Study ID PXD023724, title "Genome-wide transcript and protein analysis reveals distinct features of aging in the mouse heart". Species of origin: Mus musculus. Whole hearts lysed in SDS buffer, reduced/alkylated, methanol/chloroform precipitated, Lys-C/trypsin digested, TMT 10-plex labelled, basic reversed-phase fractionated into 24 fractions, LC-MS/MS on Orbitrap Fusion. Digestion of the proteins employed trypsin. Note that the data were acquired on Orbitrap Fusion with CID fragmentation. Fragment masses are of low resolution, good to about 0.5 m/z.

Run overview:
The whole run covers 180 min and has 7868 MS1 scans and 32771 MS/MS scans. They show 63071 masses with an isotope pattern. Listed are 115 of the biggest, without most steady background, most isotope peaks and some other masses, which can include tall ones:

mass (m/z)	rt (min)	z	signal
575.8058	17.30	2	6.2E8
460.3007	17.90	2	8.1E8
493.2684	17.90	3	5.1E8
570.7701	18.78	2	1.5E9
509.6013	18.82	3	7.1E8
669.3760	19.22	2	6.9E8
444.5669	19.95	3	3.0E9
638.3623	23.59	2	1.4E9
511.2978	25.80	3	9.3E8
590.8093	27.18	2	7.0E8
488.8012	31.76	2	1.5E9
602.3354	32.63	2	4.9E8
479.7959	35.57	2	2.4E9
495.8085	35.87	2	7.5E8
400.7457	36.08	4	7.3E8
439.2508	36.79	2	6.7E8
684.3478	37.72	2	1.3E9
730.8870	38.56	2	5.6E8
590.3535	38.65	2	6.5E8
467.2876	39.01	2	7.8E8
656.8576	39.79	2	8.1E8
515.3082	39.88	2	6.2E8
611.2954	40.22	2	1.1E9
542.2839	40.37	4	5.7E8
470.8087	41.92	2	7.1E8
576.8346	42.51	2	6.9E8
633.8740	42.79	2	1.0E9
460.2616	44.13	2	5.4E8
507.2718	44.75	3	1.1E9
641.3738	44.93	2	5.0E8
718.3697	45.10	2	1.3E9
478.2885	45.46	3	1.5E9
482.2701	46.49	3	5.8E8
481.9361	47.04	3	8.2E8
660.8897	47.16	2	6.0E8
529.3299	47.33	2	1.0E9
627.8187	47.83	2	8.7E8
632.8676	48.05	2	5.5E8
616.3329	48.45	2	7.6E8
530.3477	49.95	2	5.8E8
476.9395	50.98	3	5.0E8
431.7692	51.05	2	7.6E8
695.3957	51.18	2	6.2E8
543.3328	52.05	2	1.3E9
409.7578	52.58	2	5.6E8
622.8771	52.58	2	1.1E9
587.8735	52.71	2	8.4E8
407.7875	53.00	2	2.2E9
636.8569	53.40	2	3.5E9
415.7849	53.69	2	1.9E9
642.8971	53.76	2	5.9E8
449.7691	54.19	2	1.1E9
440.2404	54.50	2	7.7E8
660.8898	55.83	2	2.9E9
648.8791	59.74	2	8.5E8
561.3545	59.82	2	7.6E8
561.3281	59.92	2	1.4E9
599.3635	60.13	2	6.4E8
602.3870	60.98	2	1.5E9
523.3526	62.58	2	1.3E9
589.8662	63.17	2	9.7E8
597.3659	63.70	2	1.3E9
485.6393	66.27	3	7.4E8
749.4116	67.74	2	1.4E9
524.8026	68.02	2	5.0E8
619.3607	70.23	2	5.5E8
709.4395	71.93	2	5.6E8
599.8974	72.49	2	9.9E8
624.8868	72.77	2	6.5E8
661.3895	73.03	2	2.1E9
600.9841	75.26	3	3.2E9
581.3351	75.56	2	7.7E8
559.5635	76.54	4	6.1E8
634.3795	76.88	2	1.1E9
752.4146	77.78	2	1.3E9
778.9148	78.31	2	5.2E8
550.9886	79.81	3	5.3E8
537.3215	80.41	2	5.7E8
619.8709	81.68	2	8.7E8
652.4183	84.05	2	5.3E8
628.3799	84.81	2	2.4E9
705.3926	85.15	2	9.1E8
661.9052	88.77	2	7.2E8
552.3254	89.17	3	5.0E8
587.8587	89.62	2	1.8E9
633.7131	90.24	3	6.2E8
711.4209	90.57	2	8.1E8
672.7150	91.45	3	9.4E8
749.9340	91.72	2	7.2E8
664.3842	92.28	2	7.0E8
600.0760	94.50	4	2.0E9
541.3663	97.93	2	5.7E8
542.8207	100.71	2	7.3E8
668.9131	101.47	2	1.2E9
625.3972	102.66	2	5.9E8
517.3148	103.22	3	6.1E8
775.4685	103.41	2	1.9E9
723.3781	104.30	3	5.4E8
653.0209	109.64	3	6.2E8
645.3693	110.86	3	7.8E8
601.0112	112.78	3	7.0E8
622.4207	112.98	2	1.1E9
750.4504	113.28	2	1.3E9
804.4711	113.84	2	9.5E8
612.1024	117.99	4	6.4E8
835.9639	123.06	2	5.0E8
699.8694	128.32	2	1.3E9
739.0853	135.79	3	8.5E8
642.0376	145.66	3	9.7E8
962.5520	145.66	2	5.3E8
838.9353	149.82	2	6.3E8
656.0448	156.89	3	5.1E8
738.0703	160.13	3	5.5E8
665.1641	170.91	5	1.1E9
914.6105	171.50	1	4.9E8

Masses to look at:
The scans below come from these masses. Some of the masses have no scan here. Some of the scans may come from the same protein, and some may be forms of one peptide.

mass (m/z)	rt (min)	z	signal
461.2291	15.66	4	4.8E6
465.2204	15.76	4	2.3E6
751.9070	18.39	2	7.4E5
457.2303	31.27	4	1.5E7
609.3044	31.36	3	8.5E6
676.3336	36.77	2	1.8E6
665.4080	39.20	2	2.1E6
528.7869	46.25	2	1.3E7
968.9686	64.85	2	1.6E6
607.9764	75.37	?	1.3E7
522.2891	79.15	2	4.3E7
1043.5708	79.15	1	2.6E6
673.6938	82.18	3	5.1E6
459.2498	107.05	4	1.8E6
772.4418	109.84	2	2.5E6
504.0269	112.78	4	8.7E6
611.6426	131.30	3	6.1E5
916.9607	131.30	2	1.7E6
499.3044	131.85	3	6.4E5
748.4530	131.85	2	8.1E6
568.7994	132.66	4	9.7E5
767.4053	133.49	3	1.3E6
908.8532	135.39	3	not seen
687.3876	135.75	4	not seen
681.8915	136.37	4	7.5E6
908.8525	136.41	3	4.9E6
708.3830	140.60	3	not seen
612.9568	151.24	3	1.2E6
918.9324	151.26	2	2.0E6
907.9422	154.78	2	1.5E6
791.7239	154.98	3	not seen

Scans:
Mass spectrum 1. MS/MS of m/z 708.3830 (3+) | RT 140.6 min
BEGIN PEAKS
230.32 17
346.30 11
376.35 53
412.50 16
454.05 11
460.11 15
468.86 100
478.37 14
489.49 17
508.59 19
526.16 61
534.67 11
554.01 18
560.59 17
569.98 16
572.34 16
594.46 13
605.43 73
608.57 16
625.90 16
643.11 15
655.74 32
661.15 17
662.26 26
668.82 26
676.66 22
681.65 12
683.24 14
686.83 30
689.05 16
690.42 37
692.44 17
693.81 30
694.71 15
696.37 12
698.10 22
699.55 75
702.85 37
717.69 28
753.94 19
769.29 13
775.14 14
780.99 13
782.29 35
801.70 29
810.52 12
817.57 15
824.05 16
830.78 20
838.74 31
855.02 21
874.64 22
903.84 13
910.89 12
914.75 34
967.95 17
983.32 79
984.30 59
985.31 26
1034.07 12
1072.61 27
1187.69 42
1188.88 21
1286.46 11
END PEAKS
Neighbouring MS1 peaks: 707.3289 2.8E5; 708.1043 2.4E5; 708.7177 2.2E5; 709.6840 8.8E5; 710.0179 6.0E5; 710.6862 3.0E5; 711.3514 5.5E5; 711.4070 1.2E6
Fragment matches:
  376.35 y1 +K(tmt)
  914.75 y6
  526.16 y7^2 +D(na)
  668.82 y10^2 +LGD
  717.69 y11^2 +P
  817.57 y13^2 +SL
  690.42 b4
  1072.61 b8
  605.43 b9^2 +D(na)
  753.94 b12^2 +LPS
  810.52 b13^2 +L
  874.64 b14^2 +Q
  801.70 y5 or b13-H2O^2
Hits:
- (tmt)-MESLPLGDDLPSLQK(tmt) plus a sodium ion in place of a proton (+21.982 Da), site not determined, 0.90

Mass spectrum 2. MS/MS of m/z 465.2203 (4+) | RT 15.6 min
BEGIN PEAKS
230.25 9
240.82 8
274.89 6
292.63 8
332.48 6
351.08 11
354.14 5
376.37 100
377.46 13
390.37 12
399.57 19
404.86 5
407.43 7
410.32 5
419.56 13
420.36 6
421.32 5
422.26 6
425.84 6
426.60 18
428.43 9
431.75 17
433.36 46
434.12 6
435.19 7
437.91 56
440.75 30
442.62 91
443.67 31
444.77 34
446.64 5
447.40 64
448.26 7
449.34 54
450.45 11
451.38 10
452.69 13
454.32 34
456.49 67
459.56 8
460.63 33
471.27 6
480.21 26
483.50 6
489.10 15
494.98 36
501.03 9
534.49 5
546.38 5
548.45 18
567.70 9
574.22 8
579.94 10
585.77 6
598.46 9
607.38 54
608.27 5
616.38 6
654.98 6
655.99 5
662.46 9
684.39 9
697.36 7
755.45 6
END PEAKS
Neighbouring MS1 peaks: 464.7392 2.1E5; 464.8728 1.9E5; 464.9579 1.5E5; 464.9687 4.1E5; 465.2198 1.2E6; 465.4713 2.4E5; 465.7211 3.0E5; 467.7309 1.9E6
Fragment matches:
  376.37 y1 +K(tmt)
  447.40 y2 +A
  548.45 y3 +T
  662.46 y4 +N
  616.38 y9^2
  684.39 b4
  480.21 b2 or b6^2
  377.46 y1 isotope
  448.26 y2 isotope
Hits:
- (tmt)-IHM(ox)GNC(cam)AENTAK(tmt) with a calcium ion in place of two protons (+37.947 Da) (unlocalised), 0.90

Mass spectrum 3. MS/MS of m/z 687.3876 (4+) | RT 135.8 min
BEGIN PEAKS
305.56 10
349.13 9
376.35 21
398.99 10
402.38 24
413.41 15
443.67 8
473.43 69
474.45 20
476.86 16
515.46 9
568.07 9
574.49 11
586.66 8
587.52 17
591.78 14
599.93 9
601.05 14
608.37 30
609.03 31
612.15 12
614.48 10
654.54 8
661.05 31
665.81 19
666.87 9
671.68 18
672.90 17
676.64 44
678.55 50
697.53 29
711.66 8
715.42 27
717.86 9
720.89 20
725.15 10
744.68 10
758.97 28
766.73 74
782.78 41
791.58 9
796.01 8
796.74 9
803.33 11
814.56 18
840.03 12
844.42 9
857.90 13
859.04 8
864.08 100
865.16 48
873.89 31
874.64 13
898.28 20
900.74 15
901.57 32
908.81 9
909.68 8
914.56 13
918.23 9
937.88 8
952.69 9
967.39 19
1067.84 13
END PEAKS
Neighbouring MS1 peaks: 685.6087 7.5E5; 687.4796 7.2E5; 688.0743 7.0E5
Fragment matches: no assignments
Hits: unassigned

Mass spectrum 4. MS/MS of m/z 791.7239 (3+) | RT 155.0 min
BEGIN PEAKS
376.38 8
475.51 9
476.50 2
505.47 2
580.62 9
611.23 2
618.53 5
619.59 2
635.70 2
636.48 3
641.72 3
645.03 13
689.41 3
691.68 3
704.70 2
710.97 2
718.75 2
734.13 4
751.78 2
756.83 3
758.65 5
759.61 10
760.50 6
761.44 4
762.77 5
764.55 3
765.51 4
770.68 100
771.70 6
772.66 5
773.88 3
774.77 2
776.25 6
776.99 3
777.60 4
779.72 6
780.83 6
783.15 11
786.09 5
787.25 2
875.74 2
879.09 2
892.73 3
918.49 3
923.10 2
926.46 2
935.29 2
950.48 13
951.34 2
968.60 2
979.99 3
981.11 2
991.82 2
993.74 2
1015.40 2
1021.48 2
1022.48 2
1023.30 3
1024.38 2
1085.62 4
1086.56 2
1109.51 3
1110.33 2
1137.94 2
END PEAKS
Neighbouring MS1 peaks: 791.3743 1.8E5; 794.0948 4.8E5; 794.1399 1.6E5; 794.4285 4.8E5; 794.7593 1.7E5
Fragment matches: no assignments
Hits: unidentified

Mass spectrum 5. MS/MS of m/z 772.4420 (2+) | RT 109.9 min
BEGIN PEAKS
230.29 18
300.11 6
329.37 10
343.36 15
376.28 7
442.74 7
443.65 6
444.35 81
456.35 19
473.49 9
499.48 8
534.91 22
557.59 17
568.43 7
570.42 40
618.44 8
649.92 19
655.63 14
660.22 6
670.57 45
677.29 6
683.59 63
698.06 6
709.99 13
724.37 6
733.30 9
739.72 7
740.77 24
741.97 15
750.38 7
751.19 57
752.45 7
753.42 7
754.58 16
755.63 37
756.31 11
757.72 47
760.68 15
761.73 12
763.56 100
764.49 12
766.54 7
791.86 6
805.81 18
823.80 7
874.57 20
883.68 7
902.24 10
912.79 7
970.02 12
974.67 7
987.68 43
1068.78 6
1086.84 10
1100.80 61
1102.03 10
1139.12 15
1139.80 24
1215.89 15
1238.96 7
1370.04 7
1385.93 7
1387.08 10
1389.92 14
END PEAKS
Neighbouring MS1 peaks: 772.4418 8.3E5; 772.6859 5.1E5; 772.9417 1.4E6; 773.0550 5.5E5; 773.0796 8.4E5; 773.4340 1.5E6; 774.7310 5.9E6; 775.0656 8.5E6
Fragment matches:
  874.57 y8
  987.68 y9 +L
  1100.80 y10 +I
  1215.89 y11 +D
  329.37 b1 +(tmt)-V
  444.35 b2 +D
  557.59 b3 +I
  670.57 b4 +L
  883.68 b6 +VN
  1068.78 b8 +NA
  1139.80 b9 +A
  1238.96 b10 +V
  1370.04 b11 +M
  763.56 p-H2O^2
Hits:
- (tmt)-VDILVNNAAVMR, 0.99

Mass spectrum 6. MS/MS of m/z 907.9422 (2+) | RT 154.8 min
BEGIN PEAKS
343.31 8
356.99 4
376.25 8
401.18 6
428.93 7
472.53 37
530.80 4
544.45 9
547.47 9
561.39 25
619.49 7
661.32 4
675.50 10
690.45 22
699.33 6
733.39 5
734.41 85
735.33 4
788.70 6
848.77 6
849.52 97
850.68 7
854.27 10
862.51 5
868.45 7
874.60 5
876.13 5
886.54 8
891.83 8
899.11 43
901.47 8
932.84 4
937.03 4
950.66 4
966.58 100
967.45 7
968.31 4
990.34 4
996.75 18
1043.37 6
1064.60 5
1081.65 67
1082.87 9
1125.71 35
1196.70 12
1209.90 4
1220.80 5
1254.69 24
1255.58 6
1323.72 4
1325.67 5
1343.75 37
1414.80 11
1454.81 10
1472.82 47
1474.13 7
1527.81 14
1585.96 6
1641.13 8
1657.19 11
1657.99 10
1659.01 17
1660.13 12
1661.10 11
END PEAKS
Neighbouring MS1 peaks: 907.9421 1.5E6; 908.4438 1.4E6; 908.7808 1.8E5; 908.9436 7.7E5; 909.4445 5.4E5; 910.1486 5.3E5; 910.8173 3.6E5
Fragment matches:
  561.39 y4
  690.45 y5 +E
  966.58 y7 +FE
  1081.65 y8 +D
  1196.70 y9 +D
  1343.75 y10 +F
  1472.82 y11 +E
  343.31 b1 +(tmt)-I
  472.53 b2 +E
  619.49 b3 +F
  734.41 b4 +D
  849.52 b5 +D
  996.75 b6 +F
  1125.71 b7 +E
  1254.69 b8 +E
  1414.80 b9 +C(cam)
  1527.81 b10 +L
  544.45 y4-NH3
  1064.60 y8-NH3
  1325.67 y10-H2O
  1454.81 y11-H2O
  899.11 p-H2O^2
  735.33 b4 isotope
  850.68 b5 isotope
  967.45 y7 isotope
  1255.58 b8 isotope
Hits:
- (tmt)-IEFDDFEEC(cam)LLR, 0.99

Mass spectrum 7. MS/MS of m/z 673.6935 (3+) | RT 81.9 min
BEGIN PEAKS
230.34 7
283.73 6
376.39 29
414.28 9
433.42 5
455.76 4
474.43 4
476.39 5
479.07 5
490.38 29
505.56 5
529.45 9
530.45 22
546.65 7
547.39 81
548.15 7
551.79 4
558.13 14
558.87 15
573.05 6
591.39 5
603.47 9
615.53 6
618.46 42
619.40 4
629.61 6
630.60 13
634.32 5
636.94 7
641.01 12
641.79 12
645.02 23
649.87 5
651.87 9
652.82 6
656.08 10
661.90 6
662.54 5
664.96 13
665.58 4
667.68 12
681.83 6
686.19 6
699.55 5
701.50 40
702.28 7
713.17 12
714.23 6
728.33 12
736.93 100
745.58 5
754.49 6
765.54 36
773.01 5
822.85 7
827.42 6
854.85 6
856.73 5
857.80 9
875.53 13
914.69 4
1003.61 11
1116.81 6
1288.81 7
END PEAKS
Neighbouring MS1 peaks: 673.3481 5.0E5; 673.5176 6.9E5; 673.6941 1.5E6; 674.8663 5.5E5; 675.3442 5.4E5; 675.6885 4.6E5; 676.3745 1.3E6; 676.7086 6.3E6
Fragment matches:
  376.39 y1 +K(tmt)
  490.38 y2 +N
  547.39 y3 +G
  618.46 y4 +A
  573.05 y9^2
  629.61 y10^2 +I
  474.43 b2 +(tmt)-DE
  875.53 b6
  1003.61 b7 +Q
  558.87 b8^2 +L
  1288.81 b10 +GD
  645.02 b10^2
  701.50 b11^2 +L
  736.93 b12^2 +A
  765.54 b13^2 +G
  529.45 y3-H2O
  530.45 y3-NH3
  667.68 p-H2O^3
  619.40 y4 isotope
Hits:
- (tmt)-DESNSIQLGDLAGNK(tmt), 0.99

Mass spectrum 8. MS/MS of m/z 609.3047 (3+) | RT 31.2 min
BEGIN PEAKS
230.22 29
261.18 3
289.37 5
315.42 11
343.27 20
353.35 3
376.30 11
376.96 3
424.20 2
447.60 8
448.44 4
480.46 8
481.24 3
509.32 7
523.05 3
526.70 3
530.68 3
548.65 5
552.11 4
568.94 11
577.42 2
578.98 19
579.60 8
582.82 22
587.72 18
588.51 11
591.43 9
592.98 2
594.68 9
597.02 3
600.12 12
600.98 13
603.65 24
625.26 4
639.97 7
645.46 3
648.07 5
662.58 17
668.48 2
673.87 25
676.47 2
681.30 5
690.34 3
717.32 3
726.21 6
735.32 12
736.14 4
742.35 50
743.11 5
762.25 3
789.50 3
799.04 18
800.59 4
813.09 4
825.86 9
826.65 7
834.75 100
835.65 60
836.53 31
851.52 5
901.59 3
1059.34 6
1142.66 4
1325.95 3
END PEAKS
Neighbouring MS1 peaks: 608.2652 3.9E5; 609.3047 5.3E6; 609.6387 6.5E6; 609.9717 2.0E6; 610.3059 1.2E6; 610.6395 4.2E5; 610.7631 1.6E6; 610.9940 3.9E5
Against scan 2, the neutral mass is about 31.96 Da lighter. Recurring here: scan 2's y1, y2, y3 and y4.
Fragment matches:
  376.30 y1 +K(tmt)
  447.60 y2 +A
  548.65 y3 +T
  662.58 y4 +N
  523.05 y7^2 +C(cam)AE(na)
  673.87 y10^2 +MGN
  742.35 y11^2 +H
  343.27 b1 +(tmt)-I
  480.46 b2 +H
  668.48 b4 +MG
  582.82 b8^2
  639.97 b9^2 +N
  690.34 b10^2 +T
  726.21 b11^2 +A
  645.46 y4-NH3
  315.42 a1
  603.65 p-H2O^3
Hits:
- (tmt)-IHMGNC(cam)AENTAK(tmt) plus a sodium ion in place of a proton (+21.982 Da), site not determined, 0.90

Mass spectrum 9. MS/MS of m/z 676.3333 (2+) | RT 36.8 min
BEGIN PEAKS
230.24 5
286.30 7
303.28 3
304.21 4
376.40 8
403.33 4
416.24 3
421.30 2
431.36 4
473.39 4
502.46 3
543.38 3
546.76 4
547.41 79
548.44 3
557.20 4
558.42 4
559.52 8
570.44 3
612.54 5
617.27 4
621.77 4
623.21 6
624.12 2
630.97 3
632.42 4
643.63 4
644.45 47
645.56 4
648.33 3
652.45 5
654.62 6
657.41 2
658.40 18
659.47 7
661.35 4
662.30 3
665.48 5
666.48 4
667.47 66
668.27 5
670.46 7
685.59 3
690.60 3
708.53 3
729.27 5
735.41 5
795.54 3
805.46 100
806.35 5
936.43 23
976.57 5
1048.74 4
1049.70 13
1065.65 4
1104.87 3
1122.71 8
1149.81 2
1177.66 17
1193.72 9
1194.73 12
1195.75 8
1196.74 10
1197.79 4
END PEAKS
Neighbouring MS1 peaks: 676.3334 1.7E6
Fragment matches:
  303.28 y2 +QR
  547.41 y4 +ML
  1065.65 y9
  431.36 b3 +(tmt)-GGS
  559.52 b4 +Q
  805.46 b6 +MD
  936.43 b7 +M
  1049.70 b8 +L
  1177.66 b9 +Q
  286.30 y2-NH3
  644.45 y5-H2O
  403.33 a3
  667.47 p-H2O^2
  548.44 y4 isotope
  645.56 y5-H2O isotope
  806.35 b6 isotope
Hits:
- (tmt)-GGSQMDMLQR, 0.99

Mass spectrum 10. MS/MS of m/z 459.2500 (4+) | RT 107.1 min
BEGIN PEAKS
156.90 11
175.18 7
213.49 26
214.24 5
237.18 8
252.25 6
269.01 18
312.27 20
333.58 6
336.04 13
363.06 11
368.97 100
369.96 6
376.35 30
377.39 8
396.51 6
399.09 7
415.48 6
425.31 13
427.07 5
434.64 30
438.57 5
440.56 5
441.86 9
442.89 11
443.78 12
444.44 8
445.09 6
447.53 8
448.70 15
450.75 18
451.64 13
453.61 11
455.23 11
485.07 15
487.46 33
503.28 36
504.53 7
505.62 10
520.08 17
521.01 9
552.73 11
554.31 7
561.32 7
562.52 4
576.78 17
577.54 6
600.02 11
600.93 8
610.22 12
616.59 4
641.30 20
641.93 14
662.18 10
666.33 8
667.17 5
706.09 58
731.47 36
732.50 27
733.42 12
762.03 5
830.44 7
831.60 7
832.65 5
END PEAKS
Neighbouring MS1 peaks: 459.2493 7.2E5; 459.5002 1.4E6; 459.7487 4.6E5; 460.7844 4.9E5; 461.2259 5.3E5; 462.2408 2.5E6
Fragment matches:
  175.18 y1 +R
  312.27 y2 +H
  156.90 y2^2
  425.31 y3 +L
  554.31 y4 +E
  434.64 y7^2 +ALE
  552.73 y9^2 +VH
  368.97 y9^3
  610.22 y10^2 +D
  616.59 b3 +(tmt)-LC(cam)L
  731.47 b4 +D
  520.08 b7^2 +VHA
  576.78 b8^2 +L
  641.30 b9^2 +E
  762.03 b11^2 +EL
Hits:
- (tmt)-LC(cam)LDVHALEELHR, 0.99

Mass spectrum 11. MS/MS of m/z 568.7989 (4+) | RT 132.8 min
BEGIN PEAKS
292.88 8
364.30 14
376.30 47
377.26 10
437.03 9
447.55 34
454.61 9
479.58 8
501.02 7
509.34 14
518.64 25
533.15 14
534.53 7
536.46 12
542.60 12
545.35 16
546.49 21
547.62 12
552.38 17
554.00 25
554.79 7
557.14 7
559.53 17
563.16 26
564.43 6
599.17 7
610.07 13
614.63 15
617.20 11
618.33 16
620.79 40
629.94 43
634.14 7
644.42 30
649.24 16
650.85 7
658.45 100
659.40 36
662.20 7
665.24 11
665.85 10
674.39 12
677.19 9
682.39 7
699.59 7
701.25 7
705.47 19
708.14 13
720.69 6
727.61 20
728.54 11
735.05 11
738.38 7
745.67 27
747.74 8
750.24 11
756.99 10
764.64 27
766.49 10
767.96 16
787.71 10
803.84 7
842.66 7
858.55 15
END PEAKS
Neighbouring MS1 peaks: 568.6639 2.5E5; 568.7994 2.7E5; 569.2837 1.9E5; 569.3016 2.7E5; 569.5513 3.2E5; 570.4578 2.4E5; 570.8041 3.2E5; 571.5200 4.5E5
Fragment matches:
  376.30 y1 +K(tmt)
  618.33 y3 +LE
  610.07 y8^2
  658.45 y9^2 +P
  708.14 y10^2 +V
  764.64 y11^2 +L
  545.35 b3 +(tmt)-LSD
  644.42 b4 +V
  858.55 b6 +TL
  620.79 b10^2
  377.26 y1 isotope
Hits:
- (tmt)-LSDVTLVPVSC(cam)SELEK(tmt) + a calcium ion in place of two protons (+37.947 Da) (site open), 0.90

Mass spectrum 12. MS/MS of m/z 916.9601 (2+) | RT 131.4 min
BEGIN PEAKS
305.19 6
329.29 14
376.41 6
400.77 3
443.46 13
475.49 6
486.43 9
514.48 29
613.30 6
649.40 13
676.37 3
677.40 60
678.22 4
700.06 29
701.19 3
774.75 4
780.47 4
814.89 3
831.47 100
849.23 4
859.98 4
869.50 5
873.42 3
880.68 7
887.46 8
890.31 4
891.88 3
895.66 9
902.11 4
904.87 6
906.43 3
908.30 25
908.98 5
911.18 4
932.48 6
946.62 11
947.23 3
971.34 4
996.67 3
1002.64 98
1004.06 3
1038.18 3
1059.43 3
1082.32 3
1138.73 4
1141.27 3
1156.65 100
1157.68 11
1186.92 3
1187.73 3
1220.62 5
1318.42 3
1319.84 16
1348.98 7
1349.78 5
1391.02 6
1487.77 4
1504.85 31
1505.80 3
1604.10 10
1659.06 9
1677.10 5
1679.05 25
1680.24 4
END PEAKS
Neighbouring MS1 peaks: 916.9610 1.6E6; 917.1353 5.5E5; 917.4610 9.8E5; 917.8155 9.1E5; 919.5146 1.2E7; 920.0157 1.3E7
Fragment matches:
  613.30 y4
  831.47 y6 +MS
  946.62 y7 +D
  1156.65 y9 +PL
  1319.84 y10 +Y
  1504.85 y12 +NA
  329.29 b1 +(tmt)-V
  443.46 b2 +N
  514.48 b3 +A
  677.40 b4 +Y
  774.75 b5 +P
  887.46 b6 +L
  1002.64 b7 +D
  1220.62 b9 +MS
  1348.98 b10 +Q
  1659.06 b12 +YF
  305.19 y2-NH3
  1138.73 y9-H2O
  1487.77 y12-NH3
  869.50 b6-H2O
  486.43 a3
  649.40 a4
  908.30 p-H2O^2
  678.22 b4 isotope
  1157.68 y9 isotope
  1505.80 y12 isotope
Hits:
- (tmt)-VNAYPLDMSQYFR, 0.99

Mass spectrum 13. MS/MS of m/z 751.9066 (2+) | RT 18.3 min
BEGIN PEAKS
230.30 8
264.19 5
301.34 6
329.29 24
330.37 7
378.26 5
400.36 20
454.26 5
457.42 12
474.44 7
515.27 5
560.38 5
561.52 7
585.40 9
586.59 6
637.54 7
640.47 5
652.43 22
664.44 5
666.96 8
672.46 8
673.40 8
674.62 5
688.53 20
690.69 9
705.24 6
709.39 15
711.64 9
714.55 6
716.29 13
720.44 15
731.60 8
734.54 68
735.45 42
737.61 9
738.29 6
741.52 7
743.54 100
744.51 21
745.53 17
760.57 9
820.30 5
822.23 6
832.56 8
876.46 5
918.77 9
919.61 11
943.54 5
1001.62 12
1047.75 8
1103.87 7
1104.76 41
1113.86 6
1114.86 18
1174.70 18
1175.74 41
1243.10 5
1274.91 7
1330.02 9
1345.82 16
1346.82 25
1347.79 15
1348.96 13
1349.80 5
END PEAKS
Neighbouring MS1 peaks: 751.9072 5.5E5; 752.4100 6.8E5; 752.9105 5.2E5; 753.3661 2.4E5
Fragment matches:
  560.38 y5
  744.51 y7 +PS
  1174.70 y12
  329.29 b1 +(tmt)-V
  400.36 b2 +A
  457.42 b3 +G
  585.40 b4 +Q
  672.46 b5 +S
  943.54 b8 +SPS
  741.52 b6-H2O
  301.34 a1
Hits:
- (tmt)-VAGQSSPSGIQSR, 0.99

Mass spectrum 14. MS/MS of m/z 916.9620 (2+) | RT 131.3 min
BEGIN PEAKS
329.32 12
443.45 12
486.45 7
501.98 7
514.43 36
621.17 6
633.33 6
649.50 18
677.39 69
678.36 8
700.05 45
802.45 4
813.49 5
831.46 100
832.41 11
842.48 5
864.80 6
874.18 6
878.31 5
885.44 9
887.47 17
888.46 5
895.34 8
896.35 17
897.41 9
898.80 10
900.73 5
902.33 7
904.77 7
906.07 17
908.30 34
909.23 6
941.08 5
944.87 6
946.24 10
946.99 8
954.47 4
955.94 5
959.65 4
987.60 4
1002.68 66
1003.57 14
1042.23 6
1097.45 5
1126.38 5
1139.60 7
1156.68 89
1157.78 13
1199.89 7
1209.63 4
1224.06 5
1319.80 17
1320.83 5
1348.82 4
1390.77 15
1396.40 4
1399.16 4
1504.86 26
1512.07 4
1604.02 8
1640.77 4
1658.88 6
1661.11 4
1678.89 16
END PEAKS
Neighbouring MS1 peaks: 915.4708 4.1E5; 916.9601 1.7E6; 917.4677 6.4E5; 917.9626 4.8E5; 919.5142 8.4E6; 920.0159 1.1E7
Same precursor as scan 12 and at about the same time. Shared peaks include scan 12's b7, b10, b12, y6, y7, y9, y10 and y12.
Fragment matches:
  831.46 y6
  946.24 y7 +D
  1156.68 y9 +PL
  1319.80 y10 +Y
  1390.77 y11 +A
  1504.86 y12 +N
  329.32 b1 +(tmt)-V
  443.45 b2 +N
  514.43 b3 +A
  677.39 b4 +Y
  887.47 b6 +PL
  1002.68 b7 +D
  1348.82 b10 +MSQ
  1512.07 b11 +Y
  1658.88 b12 +F
  813.49 y6-H2O
  1139.60 y9-NH3
  1640.77 b12-H2O
  486.45 a3
  649.50 a4
  908.30 p-H2O^2
  678.36 b4 isotope
  832.41 y6 isotope
  888.46 b6 isotope
  1003.57 b7 isotope
  1157.78 y9 isotope
Hits:
- (tmt)-VNAYPLDMSQYFR, 0.99

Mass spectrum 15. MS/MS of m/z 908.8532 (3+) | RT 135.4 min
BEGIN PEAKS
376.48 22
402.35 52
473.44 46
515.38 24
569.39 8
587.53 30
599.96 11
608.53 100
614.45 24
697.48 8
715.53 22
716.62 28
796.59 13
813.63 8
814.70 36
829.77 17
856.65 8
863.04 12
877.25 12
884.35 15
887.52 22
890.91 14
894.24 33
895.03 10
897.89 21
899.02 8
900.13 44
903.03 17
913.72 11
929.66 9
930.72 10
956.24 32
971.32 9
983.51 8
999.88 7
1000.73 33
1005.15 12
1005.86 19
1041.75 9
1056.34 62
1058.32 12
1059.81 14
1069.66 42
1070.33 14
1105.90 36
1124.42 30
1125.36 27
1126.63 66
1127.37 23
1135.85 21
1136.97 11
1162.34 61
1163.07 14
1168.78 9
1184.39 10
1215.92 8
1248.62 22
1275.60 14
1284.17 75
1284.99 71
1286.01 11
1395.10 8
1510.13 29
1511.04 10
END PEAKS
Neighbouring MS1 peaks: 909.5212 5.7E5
Fragment matches:
  376.48 y1 +K(tmt)
  473.44 y2 +P
  587.53 y3 +N
  716.62 y4 +E
  829.77 y5 +L
  930.72 y6 +T
  1059.81 y7 +E
  1215.92 y8 +R
  608.53 y8^2
  863.04 y13^2
  956.24 y15^2 +VS
  1005.86 y16^2 +V
  1056.34 y17^2 +T
  1105.90 y18^2 +V
  1162.34 y19^2 +I
  813.63 y20^3 +D
  402.35 b2 +(tmt)-GD
  515.38 b3 +I
  614.45 b4 +V
  715.53 b5 +T
  913.72 b7 +VV
  1000.73 b8 +S
  1168.78 b10 +PA
  1395.10 b12 +LL
  1510.13 b13 +D
  1005.15 b17^2
  1069.66 b18^2 +E
  1126.63 b19^2 +N
  569.39 y3-H2O
  1041.75 y7-H2O
  697.48 b5-H2O
  796.59 b6-H2O
  814.70 y12^2 or b6
  903.03 p-H2O^3
  1511.04 b13 isotope
Hits:
- (tmt)-GDIVTVVSPALLDRETLENPK(tmt), 0.99

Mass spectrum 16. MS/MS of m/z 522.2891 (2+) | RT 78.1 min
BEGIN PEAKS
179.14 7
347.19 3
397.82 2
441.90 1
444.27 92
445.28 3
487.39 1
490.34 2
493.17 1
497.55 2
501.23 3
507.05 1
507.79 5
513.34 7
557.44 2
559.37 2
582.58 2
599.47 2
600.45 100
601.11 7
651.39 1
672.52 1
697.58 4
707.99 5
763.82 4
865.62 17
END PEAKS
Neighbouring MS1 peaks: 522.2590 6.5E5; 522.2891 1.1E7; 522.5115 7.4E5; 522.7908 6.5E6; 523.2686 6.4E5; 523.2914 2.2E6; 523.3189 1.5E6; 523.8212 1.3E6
Fragment matches:
  179.14 y1 +C(cam)
  347.19 y3 +PA
  444.27 y4 +P
  557.44 y5 +L
  487.39 b3 +(tmt)-GLS
  600.45 b4 +L
  697.58 b5 +P
  865.62 b7 +PA
  513.34 p-H2O^2
  445.28 y4 isotope
Hits:
- (tmt)-GLSLPPAC(cam), 0.99

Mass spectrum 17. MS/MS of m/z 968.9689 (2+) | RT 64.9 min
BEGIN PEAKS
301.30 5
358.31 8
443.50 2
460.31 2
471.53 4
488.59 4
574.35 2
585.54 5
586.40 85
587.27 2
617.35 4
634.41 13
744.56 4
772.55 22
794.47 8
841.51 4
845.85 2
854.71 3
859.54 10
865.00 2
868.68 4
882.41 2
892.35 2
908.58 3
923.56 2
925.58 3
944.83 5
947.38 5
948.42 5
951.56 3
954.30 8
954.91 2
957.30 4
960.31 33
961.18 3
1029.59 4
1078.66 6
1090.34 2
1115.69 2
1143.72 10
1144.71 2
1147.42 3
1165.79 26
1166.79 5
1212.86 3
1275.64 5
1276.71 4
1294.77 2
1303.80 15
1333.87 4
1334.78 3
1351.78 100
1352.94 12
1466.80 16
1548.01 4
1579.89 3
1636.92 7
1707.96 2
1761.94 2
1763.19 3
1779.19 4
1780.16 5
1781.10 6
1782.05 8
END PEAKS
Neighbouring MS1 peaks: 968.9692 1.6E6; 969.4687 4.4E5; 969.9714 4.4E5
Fragment matches:
  634.41 y5
  794.47 y6 +C(cam)
  908.58 y7 +N
  1078.66 y9 +IG
  1165.79 y10 +S
  1294.77 y11 +E
  1351.78 y12 +G
  1466.80 y13 +D
  1579.89 y14 +I
  1636.92 y15 +G
  301.30 b1 +(tmt)-A
  358.31 b2 +G
  471.53 b3 +I
  586.40 b4 +D
  772.55 b6 +GE
  859.54 b7 +S
  1029.59 b9 +IG
  1143.72 b10 +N
  1303.80 b11 +C(cam)
  1548.01 b13 +PF
  617.35 y5-NH3
  1333.87 y12-H2O
  841.51 b7-H2O
  443.50 a3
  744.56 a6
  1115.69 a10
  960.31 p-H2O^2
  587.27 b4 isotope
  1144.71 b10 isotope
  1166.79 y10 isotope
  1352.94 y12 isotope
Hits:
- (tmt)-AGIDGESIGNC(cam)PFSQR, 0.99

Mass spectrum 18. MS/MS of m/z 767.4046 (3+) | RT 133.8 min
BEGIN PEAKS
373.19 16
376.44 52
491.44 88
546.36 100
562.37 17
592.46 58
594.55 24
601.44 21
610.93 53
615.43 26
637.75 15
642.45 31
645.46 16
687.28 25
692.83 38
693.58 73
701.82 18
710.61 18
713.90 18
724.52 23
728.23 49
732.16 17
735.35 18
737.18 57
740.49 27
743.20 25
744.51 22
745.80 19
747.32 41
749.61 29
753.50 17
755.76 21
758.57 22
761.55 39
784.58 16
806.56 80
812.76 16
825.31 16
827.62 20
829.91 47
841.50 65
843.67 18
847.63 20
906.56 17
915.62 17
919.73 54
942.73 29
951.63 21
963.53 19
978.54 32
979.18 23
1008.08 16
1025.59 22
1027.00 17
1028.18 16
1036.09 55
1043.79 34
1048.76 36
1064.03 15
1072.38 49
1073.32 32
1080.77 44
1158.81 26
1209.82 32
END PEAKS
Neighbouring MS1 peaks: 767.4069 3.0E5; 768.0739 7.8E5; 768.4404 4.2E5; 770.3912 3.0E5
Fragment matches:
  376.44 y1 +K(tmt)
  546.36 y3 +GL
  806.56 y5 +ME
  919.73 y6 +L
  562.37 y8^2 +GM(ox)
  843.67 b6
  747.32 b12^2
  710.61 b5-H2O
  601.44 a4
Hits:
- (tmt)-ALQSVDN(deam)AFGM(ox)LMEGLK(tmt) at M+1, 0.85

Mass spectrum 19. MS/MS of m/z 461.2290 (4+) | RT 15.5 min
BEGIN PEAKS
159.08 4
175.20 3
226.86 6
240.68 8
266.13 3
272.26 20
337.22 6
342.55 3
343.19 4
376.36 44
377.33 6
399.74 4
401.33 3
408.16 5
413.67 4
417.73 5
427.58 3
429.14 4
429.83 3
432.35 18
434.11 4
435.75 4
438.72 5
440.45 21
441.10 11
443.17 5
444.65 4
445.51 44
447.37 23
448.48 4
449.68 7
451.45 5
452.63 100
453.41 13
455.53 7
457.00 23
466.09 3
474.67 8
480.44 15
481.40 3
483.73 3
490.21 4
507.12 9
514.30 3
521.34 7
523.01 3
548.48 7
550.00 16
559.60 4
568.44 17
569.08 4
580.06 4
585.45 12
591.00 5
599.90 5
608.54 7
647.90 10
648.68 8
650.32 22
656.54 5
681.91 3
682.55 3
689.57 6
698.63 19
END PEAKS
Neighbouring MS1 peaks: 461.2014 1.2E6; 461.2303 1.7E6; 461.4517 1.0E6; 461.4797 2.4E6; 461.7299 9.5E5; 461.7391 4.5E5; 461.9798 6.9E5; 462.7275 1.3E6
Against scan 8, the neutral mass is about 15.99 Da heavier. Recurring here: scan 8's b2, y1, y2 and y3. Shifted by that mass, divided by the ion's charge: scan 8's b9^2 to 647.90, b10^2 to 698.63.
Fragment matches:
  376.36 y1 +K(tmt)
  447.37 y2 +A
  548.48 y3 +T
  480.44 b2 +(tmt)-IH
  647.90 b9^2
  698.63 b10^2 +T
  452.63 a2
  457.00 p-H2O^4
  377.33 y1 isotope
  448.48 y2 isotope
  481.40 b2 isotope
Hits:
- (tmt)-IHM(ox)GNC(cam)AENTAK(tmt) and a sodium ion in place of a proton (+21.982 Da), position not fixed by the fragments, 0.90

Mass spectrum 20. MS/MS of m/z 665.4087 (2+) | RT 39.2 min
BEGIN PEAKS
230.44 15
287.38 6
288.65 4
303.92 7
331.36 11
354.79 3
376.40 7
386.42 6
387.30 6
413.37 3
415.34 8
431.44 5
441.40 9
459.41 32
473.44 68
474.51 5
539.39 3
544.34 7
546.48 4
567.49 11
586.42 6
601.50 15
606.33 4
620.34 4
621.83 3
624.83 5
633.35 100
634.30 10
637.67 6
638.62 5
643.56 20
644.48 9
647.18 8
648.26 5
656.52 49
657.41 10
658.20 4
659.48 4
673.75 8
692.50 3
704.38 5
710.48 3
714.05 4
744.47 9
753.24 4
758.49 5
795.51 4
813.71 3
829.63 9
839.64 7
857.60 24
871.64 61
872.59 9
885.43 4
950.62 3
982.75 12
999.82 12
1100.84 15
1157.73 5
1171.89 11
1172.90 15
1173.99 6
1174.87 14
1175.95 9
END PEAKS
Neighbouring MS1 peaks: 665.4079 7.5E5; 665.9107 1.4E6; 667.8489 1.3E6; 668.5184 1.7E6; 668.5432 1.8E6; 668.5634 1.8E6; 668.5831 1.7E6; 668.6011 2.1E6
Fragment matches:
  376.40 y1 +K(tmt)
  473.44 y2 +P
  586.42 y3 +L
  871.64 y6 +PTS
  999.82 y7 +Q
  331.36 b1 +(tmt)-T
  459.41 b2 +Q
  744.47 b5 +PTS
  857.60 b6 +L
  982.75 y7-NH3
  441.40 b2-H2O
  539.39 b3-NH3
  839.64 b6-H2O
  431.44 a2
  829.63 a6
  656.52 p-H2O^2
  474.51 y2 isotope
  872.59 y6 isotope
Hits:
- (tmt)-TQPTSLPK(tmt), 0.99

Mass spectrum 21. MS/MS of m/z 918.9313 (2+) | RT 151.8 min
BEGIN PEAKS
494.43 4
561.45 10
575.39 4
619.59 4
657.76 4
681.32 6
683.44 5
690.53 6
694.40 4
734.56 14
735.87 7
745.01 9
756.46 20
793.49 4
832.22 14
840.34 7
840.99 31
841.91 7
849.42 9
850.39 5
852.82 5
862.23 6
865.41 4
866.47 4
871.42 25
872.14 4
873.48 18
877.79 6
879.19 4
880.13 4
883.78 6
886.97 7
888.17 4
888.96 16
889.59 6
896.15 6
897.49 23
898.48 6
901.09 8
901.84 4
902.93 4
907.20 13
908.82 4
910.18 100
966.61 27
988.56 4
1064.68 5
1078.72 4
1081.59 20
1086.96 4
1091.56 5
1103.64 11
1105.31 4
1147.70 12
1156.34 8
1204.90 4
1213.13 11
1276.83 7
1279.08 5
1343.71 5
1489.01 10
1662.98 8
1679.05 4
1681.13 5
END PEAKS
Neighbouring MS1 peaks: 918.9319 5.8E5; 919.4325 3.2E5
Against scan 6, this peptide measures about 21.98 Da heavier. Recurring here: that scan's b3, b4, b5, y4 and y5. Shifted by that mass: that scan's b7 to 1147.70, b8 to 1276.83, y7 to 988.56, y8 to 1103.64.
Fragment matches:
  561.45 y4
  690.53 y5 +E
  988.56 y7 +FE(na)
  1103.64 y8 +D
  683.44 y10^2 +FD
  619.59 b3 +(tmt)-IEF
  734.56 b4 +D
  849.42 b5 +D
  1147.70 b7 +FE(na)
  1276.83 b8 +E
  1662.98 b11 +C(cam)LL
  910.18 p-H2O^2
  850.39 b5 isotope
Hits:
- (tmt)-IEFDDFEEC(cam)LLR and a sodium ion in place of a proton (+21.982 Da), position not fixed by the fragments, 0.90

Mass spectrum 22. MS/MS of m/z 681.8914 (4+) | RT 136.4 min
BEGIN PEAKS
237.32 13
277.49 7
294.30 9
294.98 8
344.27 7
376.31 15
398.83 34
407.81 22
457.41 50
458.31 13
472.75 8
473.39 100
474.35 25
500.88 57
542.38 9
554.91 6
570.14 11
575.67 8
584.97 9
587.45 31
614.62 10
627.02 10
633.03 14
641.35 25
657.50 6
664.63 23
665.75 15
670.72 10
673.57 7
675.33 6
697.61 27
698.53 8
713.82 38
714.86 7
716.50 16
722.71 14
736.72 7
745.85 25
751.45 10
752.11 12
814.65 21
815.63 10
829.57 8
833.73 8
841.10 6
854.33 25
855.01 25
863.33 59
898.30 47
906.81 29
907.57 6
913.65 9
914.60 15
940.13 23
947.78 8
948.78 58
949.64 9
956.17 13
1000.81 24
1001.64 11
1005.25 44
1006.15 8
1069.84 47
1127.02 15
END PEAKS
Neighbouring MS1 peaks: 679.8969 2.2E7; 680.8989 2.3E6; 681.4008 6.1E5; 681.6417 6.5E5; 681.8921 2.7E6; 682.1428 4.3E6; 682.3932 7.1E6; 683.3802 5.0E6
The same neutral mass as scan 15, at another charge. Recurring here: scan 15's b19^2, y1, y2, y3, y4, y5, y13^2 and y15^2.
Fragment matches:
  376.31 y1 +K(tmt)
  473.39 y2 +P
  237.32 y2^2
  587.45 y3 +N
  294.30 y3^2
  716.50 y4 +E
  829.57 y5 +L
  722.71 y10^2
  863.33 y13^2 +PAL
  906.81 y14^2 +S
  956.17 y15^2 +V
  913.65 b7
  457.41 b7^2
  1000.81 b8 +S
  500.88 b8^2
  584.97 b10^2 +PA
  641.35 b11^2 +L
  833.73 b14^2 +LDR
  898.30 b15^2 +E
  948.78 b16^2 +T
  1005.25 b17^2 +L
  1069.84 b18^2 +E
  1127.02 b19^2 +N
  814.65 y12^2 or b6
  474.35 y2 isotope
  1001.64 b8 isotope
Hits:
- (tmt)-GDIVTVVSPALLDRETLENPK(tmt), 0.99

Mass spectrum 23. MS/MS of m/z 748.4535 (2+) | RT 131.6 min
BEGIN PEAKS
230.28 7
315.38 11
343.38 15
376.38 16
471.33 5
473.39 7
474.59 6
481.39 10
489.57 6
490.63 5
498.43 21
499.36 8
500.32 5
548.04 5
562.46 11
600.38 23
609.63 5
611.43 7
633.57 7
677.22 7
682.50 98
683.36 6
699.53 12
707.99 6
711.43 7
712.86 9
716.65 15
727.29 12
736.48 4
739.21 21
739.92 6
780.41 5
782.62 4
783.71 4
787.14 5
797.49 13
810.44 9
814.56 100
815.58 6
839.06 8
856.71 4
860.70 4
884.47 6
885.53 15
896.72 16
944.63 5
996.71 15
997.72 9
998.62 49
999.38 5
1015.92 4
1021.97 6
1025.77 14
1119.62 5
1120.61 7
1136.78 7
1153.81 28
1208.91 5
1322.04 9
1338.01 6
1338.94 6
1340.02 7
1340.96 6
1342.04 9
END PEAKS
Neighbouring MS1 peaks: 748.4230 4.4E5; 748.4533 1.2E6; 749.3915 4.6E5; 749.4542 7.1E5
Fragment matches:
  498.43 y4
  611.43 y5 +L
  682.50 y6 +A
  896.72 y8 +VD
  1025.77 y9 +E
  1153.81 y10 +Q
  343.38 b1 +(tmt)-I
  471.33 b2 +Q
  600.38 b3 +E
  699.53 b4 +V
  814.56 b5 +D
  885.53 b6 +A
  998.62 b7 +L
  1208.91 b9 +PI
  1322.04 b10 +L
  481.39 y4-NH3
  1136.78 y10-NH3
  315.38 a1
  797.49 y7 or b5-NH3
  499.36 y4 isotope
  683.36 y6 isotope
  815.58 b5 isotope
Hits:
- (tmt)-IQEVDALPILR, 0.99

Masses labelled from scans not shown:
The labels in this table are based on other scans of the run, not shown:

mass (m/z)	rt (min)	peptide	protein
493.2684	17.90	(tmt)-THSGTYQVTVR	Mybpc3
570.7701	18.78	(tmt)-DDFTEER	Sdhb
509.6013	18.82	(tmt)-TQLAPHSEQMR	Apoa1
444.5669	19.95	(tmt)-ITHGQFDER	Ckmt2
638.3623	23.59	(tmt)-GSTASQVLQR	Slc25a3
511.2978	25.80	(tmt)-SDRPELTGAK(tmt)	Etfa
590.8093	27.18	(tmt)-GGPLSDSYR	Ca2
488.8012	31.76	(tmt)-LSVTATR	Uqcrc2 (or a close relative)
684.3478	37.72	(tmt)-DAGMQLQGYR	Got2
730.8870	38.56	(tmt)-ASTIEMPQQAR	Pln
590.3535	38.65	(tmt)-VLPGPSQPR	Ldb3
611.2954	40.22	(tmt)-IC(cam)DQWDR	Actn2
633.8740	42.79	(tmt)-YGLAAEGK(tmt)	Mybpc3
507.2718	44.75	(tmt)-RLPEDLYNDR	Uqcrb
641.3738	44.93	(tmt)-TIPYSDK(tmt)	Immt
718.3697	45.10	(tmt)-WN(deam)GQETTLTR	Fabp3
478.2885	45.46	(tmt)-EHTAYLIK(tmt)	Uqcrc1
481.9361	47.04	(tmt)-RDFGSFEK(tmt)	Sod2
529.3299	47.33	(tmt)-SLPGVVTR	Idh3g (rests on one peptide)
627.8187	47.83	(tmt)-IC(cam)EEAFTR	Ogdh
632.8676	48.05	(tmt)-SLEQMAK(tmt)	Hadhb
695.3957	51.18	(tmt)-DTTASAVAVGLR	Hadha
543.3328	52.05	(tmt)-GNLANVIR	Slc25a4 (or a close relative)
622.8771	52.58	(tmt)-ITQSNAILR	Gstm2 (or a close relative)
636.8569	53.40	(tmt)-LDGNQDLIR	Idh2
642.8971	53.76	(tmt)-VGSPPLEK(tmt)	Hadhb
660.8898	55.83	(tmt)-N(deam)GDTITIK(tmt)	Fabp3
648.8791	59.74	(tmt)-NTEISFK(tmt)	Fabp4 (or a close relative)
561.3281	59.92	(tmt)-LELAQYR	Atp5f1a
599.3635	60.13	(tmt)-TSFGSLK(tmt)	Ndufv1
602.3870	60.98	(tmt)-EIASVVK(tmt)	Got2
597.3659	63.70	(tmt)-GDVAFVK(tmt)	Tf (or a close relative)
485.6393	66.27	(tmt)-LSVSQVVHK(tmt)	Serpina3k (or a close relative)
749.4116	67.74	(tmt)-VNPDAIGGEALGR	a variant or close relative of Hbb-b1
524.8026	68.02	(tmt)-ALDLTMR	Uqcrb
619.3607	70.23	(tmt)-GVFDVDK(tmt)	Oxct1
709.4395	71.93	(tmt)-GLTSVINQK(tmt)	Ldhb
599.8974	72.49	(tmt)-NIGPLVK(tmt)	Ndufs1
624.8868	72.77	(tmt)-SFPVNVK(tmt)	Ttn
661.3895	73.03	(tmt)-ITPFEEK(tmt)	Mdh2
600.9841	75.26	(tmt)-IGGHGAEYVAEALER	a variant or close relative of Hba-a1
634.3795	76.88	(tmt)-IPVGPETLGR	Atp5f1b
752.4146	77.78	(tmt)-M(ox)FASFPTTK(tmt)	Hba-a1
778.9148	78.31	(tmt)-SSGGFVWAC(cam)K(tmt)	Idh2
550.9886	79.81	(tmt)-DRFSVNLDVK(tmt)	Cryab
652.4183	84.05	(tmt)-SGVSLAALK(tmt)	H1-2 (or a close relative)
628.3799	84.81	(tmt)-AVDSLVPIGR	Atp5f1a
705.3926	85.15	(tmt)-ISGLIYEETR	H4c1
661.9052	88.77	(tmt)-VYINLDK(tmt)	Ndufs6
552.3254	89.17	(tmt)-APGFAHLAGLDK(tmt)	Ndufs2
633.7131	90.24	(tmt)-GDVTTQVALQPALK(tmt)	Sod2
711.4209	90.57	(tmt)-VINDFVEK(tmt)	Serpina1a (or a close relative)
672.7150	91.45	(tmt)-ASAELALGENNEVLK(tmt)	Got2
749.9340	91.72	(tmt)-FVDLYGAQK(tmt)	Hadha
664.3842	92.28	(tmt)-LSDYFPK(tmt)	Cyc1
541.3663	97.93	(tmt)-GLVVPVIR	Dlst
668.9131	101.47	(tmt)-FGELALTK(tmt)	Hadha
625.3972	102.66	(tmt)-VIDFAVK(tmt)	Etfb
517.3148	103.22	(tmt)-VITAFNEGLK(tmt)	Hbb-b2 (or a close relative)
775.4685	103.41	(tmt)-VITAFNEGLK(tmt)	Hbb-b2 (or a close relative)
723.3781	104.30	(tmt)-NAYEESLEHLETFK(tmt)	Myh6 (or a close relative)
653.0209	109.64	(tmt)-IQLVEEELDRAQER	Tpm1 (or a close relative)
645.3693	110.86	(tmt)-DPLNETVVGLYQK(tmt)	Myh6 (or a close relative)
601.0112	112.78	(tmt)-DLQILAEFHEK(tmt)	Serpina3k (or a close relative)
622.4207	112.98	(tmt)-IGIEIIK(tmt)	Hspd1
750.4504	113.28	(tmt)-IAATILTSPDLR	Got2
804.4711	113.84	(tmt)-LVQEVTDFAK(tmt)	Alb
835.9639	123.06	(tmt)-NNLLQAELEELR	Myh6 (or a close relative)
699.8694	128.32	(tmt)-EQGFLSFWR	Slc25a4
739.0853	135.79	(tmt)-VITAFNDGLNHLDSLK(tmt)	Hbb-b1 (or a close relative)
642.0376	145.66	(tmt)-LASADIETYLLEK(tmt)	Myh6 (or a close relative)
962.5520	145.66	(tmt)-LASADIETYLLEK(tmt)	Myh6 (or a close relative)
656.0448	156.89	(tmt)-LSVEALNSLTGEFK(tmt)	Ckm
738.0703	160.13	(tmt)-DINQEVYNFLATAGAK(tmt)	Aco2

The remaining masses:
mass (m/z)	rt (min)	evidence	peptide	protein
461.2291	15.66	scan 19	(tmt)-IHM(ox)GNC(cam)AENTAK(tmt) + a sodium ion in place of a proton (+21.982 Da) (site open)	Acat1
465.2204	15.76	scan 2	(tmt)-IHM(ox)GNC(cam)AENTAK(tmt) plus a calcium ion in place of two protons (+37.947 Da), site not determined	Acat1
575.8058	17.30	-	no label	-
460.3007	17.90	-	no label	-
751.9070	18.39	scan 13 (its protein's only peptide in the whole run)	(tmt)-VAGQSSPSGIQSR	Fyb1 (rests on one peptide)
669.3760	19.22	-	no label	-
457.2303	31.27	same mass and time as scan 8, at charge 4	(tmt)-IHMGNC(cam)AENTAK(tmt) with a sodium ion in place of a proton (+21.982 Da); the site is not settled	Acat1
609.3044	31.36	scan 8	(tmt)-IHMGNC(cam)AENTAK(tmt) and a sodium ion in place of a proton (+21.982 Da), position not fixed by the fragments	Acat1
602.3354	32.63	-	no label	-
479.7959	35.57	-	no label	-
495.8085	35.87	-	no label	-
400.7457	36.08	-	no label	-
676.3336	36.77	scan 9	(tmt)-GGSQMDMLQR	Utrn
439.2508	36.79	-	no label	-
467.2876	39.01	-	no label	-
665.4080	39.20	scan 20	(tmt)-TQPTSLPK(tmt)	Map4
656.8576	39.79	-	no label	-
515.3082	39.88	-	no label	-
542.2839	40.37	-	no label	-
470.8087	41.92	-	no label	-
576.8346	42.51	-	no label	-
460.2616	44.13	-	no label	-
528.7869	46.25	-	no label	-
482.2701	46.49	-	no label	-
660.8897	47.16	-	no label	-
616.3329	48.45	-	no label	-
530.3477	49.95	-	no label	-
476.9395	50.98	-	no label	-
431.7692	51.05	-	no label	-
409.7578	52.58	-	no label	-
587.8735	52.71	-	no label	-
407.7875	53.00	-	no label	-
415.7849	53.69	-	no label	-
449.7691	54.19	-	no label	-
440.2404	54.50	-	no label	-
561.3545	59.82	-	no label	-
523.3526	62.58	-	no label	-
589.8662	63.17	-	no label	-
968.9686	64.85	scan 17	(tmt)-AGIDGESIGNC(cam)PFSQR	Clic5
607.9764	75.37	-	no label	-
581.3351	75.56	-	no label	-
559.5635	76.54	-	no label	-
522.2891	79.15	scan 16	(tmt)-GLSLPPAC(cam)	Ckmt2 (or a close relative)
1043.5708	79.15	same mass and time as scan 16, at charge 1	(tmt)-GLSLPPAC(cam)	Ckmt2 (or a close relative)
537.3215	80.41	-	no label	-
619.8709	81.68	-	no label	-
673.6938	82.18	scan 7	(tmt)-DESNSIQLGDLAGNK(tmt)	Map4
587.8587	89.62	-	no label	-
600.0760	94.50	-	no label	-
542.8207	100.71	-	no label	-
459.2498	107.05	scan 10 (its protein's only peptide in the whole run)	(tmt)-LC(cam)LDVHALEELHR	Aars2 (rests on one peptide)
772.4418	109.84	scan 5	(tmt)-VDILVNNAAVMR	Rdh13
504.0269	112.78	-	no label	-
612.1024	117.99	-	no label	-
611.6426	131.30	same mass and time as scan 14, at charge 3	(tmt)-VNAYPLDMSQYFR	Cpt2
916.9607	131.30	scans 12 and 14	(tmt)-VNAYPLDMSQYFR	Cpt2
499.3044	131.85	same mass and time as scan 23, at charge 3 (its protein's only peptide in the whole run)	(tmt)-IQEVDALPILR	Amino acid permease/ SLC12A domain-containing protein (Q8C6Y2) (rests on one peptide)
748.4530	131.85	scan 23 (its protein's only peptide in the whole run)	(tmt)-IQEVDALPILR	Amino acid permease/ SLC12A domain-containing protein (Q8C6Y2) (rests on one peptide)
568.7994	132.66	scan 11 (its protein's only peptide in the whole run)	(tmt)-LSDVTLVPVSC(cam)SELEK(tmt) and a calcium ion in place of two protons (+37.947 Da), position not fixed by the fragments	Ddah2 (rests on one peptide)
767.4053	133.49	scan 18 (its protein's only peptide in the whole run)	(tmt)-ALQSVDN(deam)AFGM(ox)LMEGLK(tmt) at M+1	Enpp3 (rests on one peptide)
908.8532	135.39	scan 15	(tmt)-GDIVTVVSPALLDRETLENPK(tmt)	Cdh13
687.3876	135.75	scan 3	no label	-
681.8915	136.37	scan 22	(tmt)-GDIVTVVSPALLDRETLENPK(tmt)	Cdh13
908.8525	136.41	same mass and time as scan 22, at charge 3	(tmt)-GDIVTVVSPALLDRETLENPK(tmt)	Cdh13
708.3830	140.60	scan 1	(tmt)-MESLPLGDDLPSLQK(tmt), carrying a sodium ion in place of a proton (+21.982 Da) at an undetermined site	Utrn
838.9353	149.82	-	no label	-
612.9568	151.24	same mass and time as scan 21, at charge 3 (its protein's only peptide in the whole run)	(tmt)-IEFDDFEEC(cam)LLR + a sodium ion in place of a proton (+21.982 Da) (site open)	Ndufs5 (rests on one peptide)
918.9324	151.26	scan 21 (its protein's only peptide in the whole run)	(tmt)-IEFDDFEEC(cam)LLR with a sodium ion in place of a proton (+21.982 Da) (unlocalised)	Ndufs5 (rests on one peptide)
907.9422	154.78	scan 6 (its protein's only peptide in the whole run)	(tmt)-IEFDDFEEC(cam)LLR	Ndufs5 (rests on one peptide)
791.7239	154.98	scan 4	no label	-
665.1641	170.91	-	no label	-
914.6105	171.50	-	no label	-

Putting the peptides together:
- Scans 1 and 9: 2 peptides of Utrophin (Utrn, E9Q6R7). These scans cover residues 444-458 and 1413-1422 of its 3430 residues.
- Scans 7 and 20: 2 peptides of Microtubule-associated protein (Map4, A0A0G2JFH2). These scans cover residues 621-635 and 1151-1158 of its 1441 residues.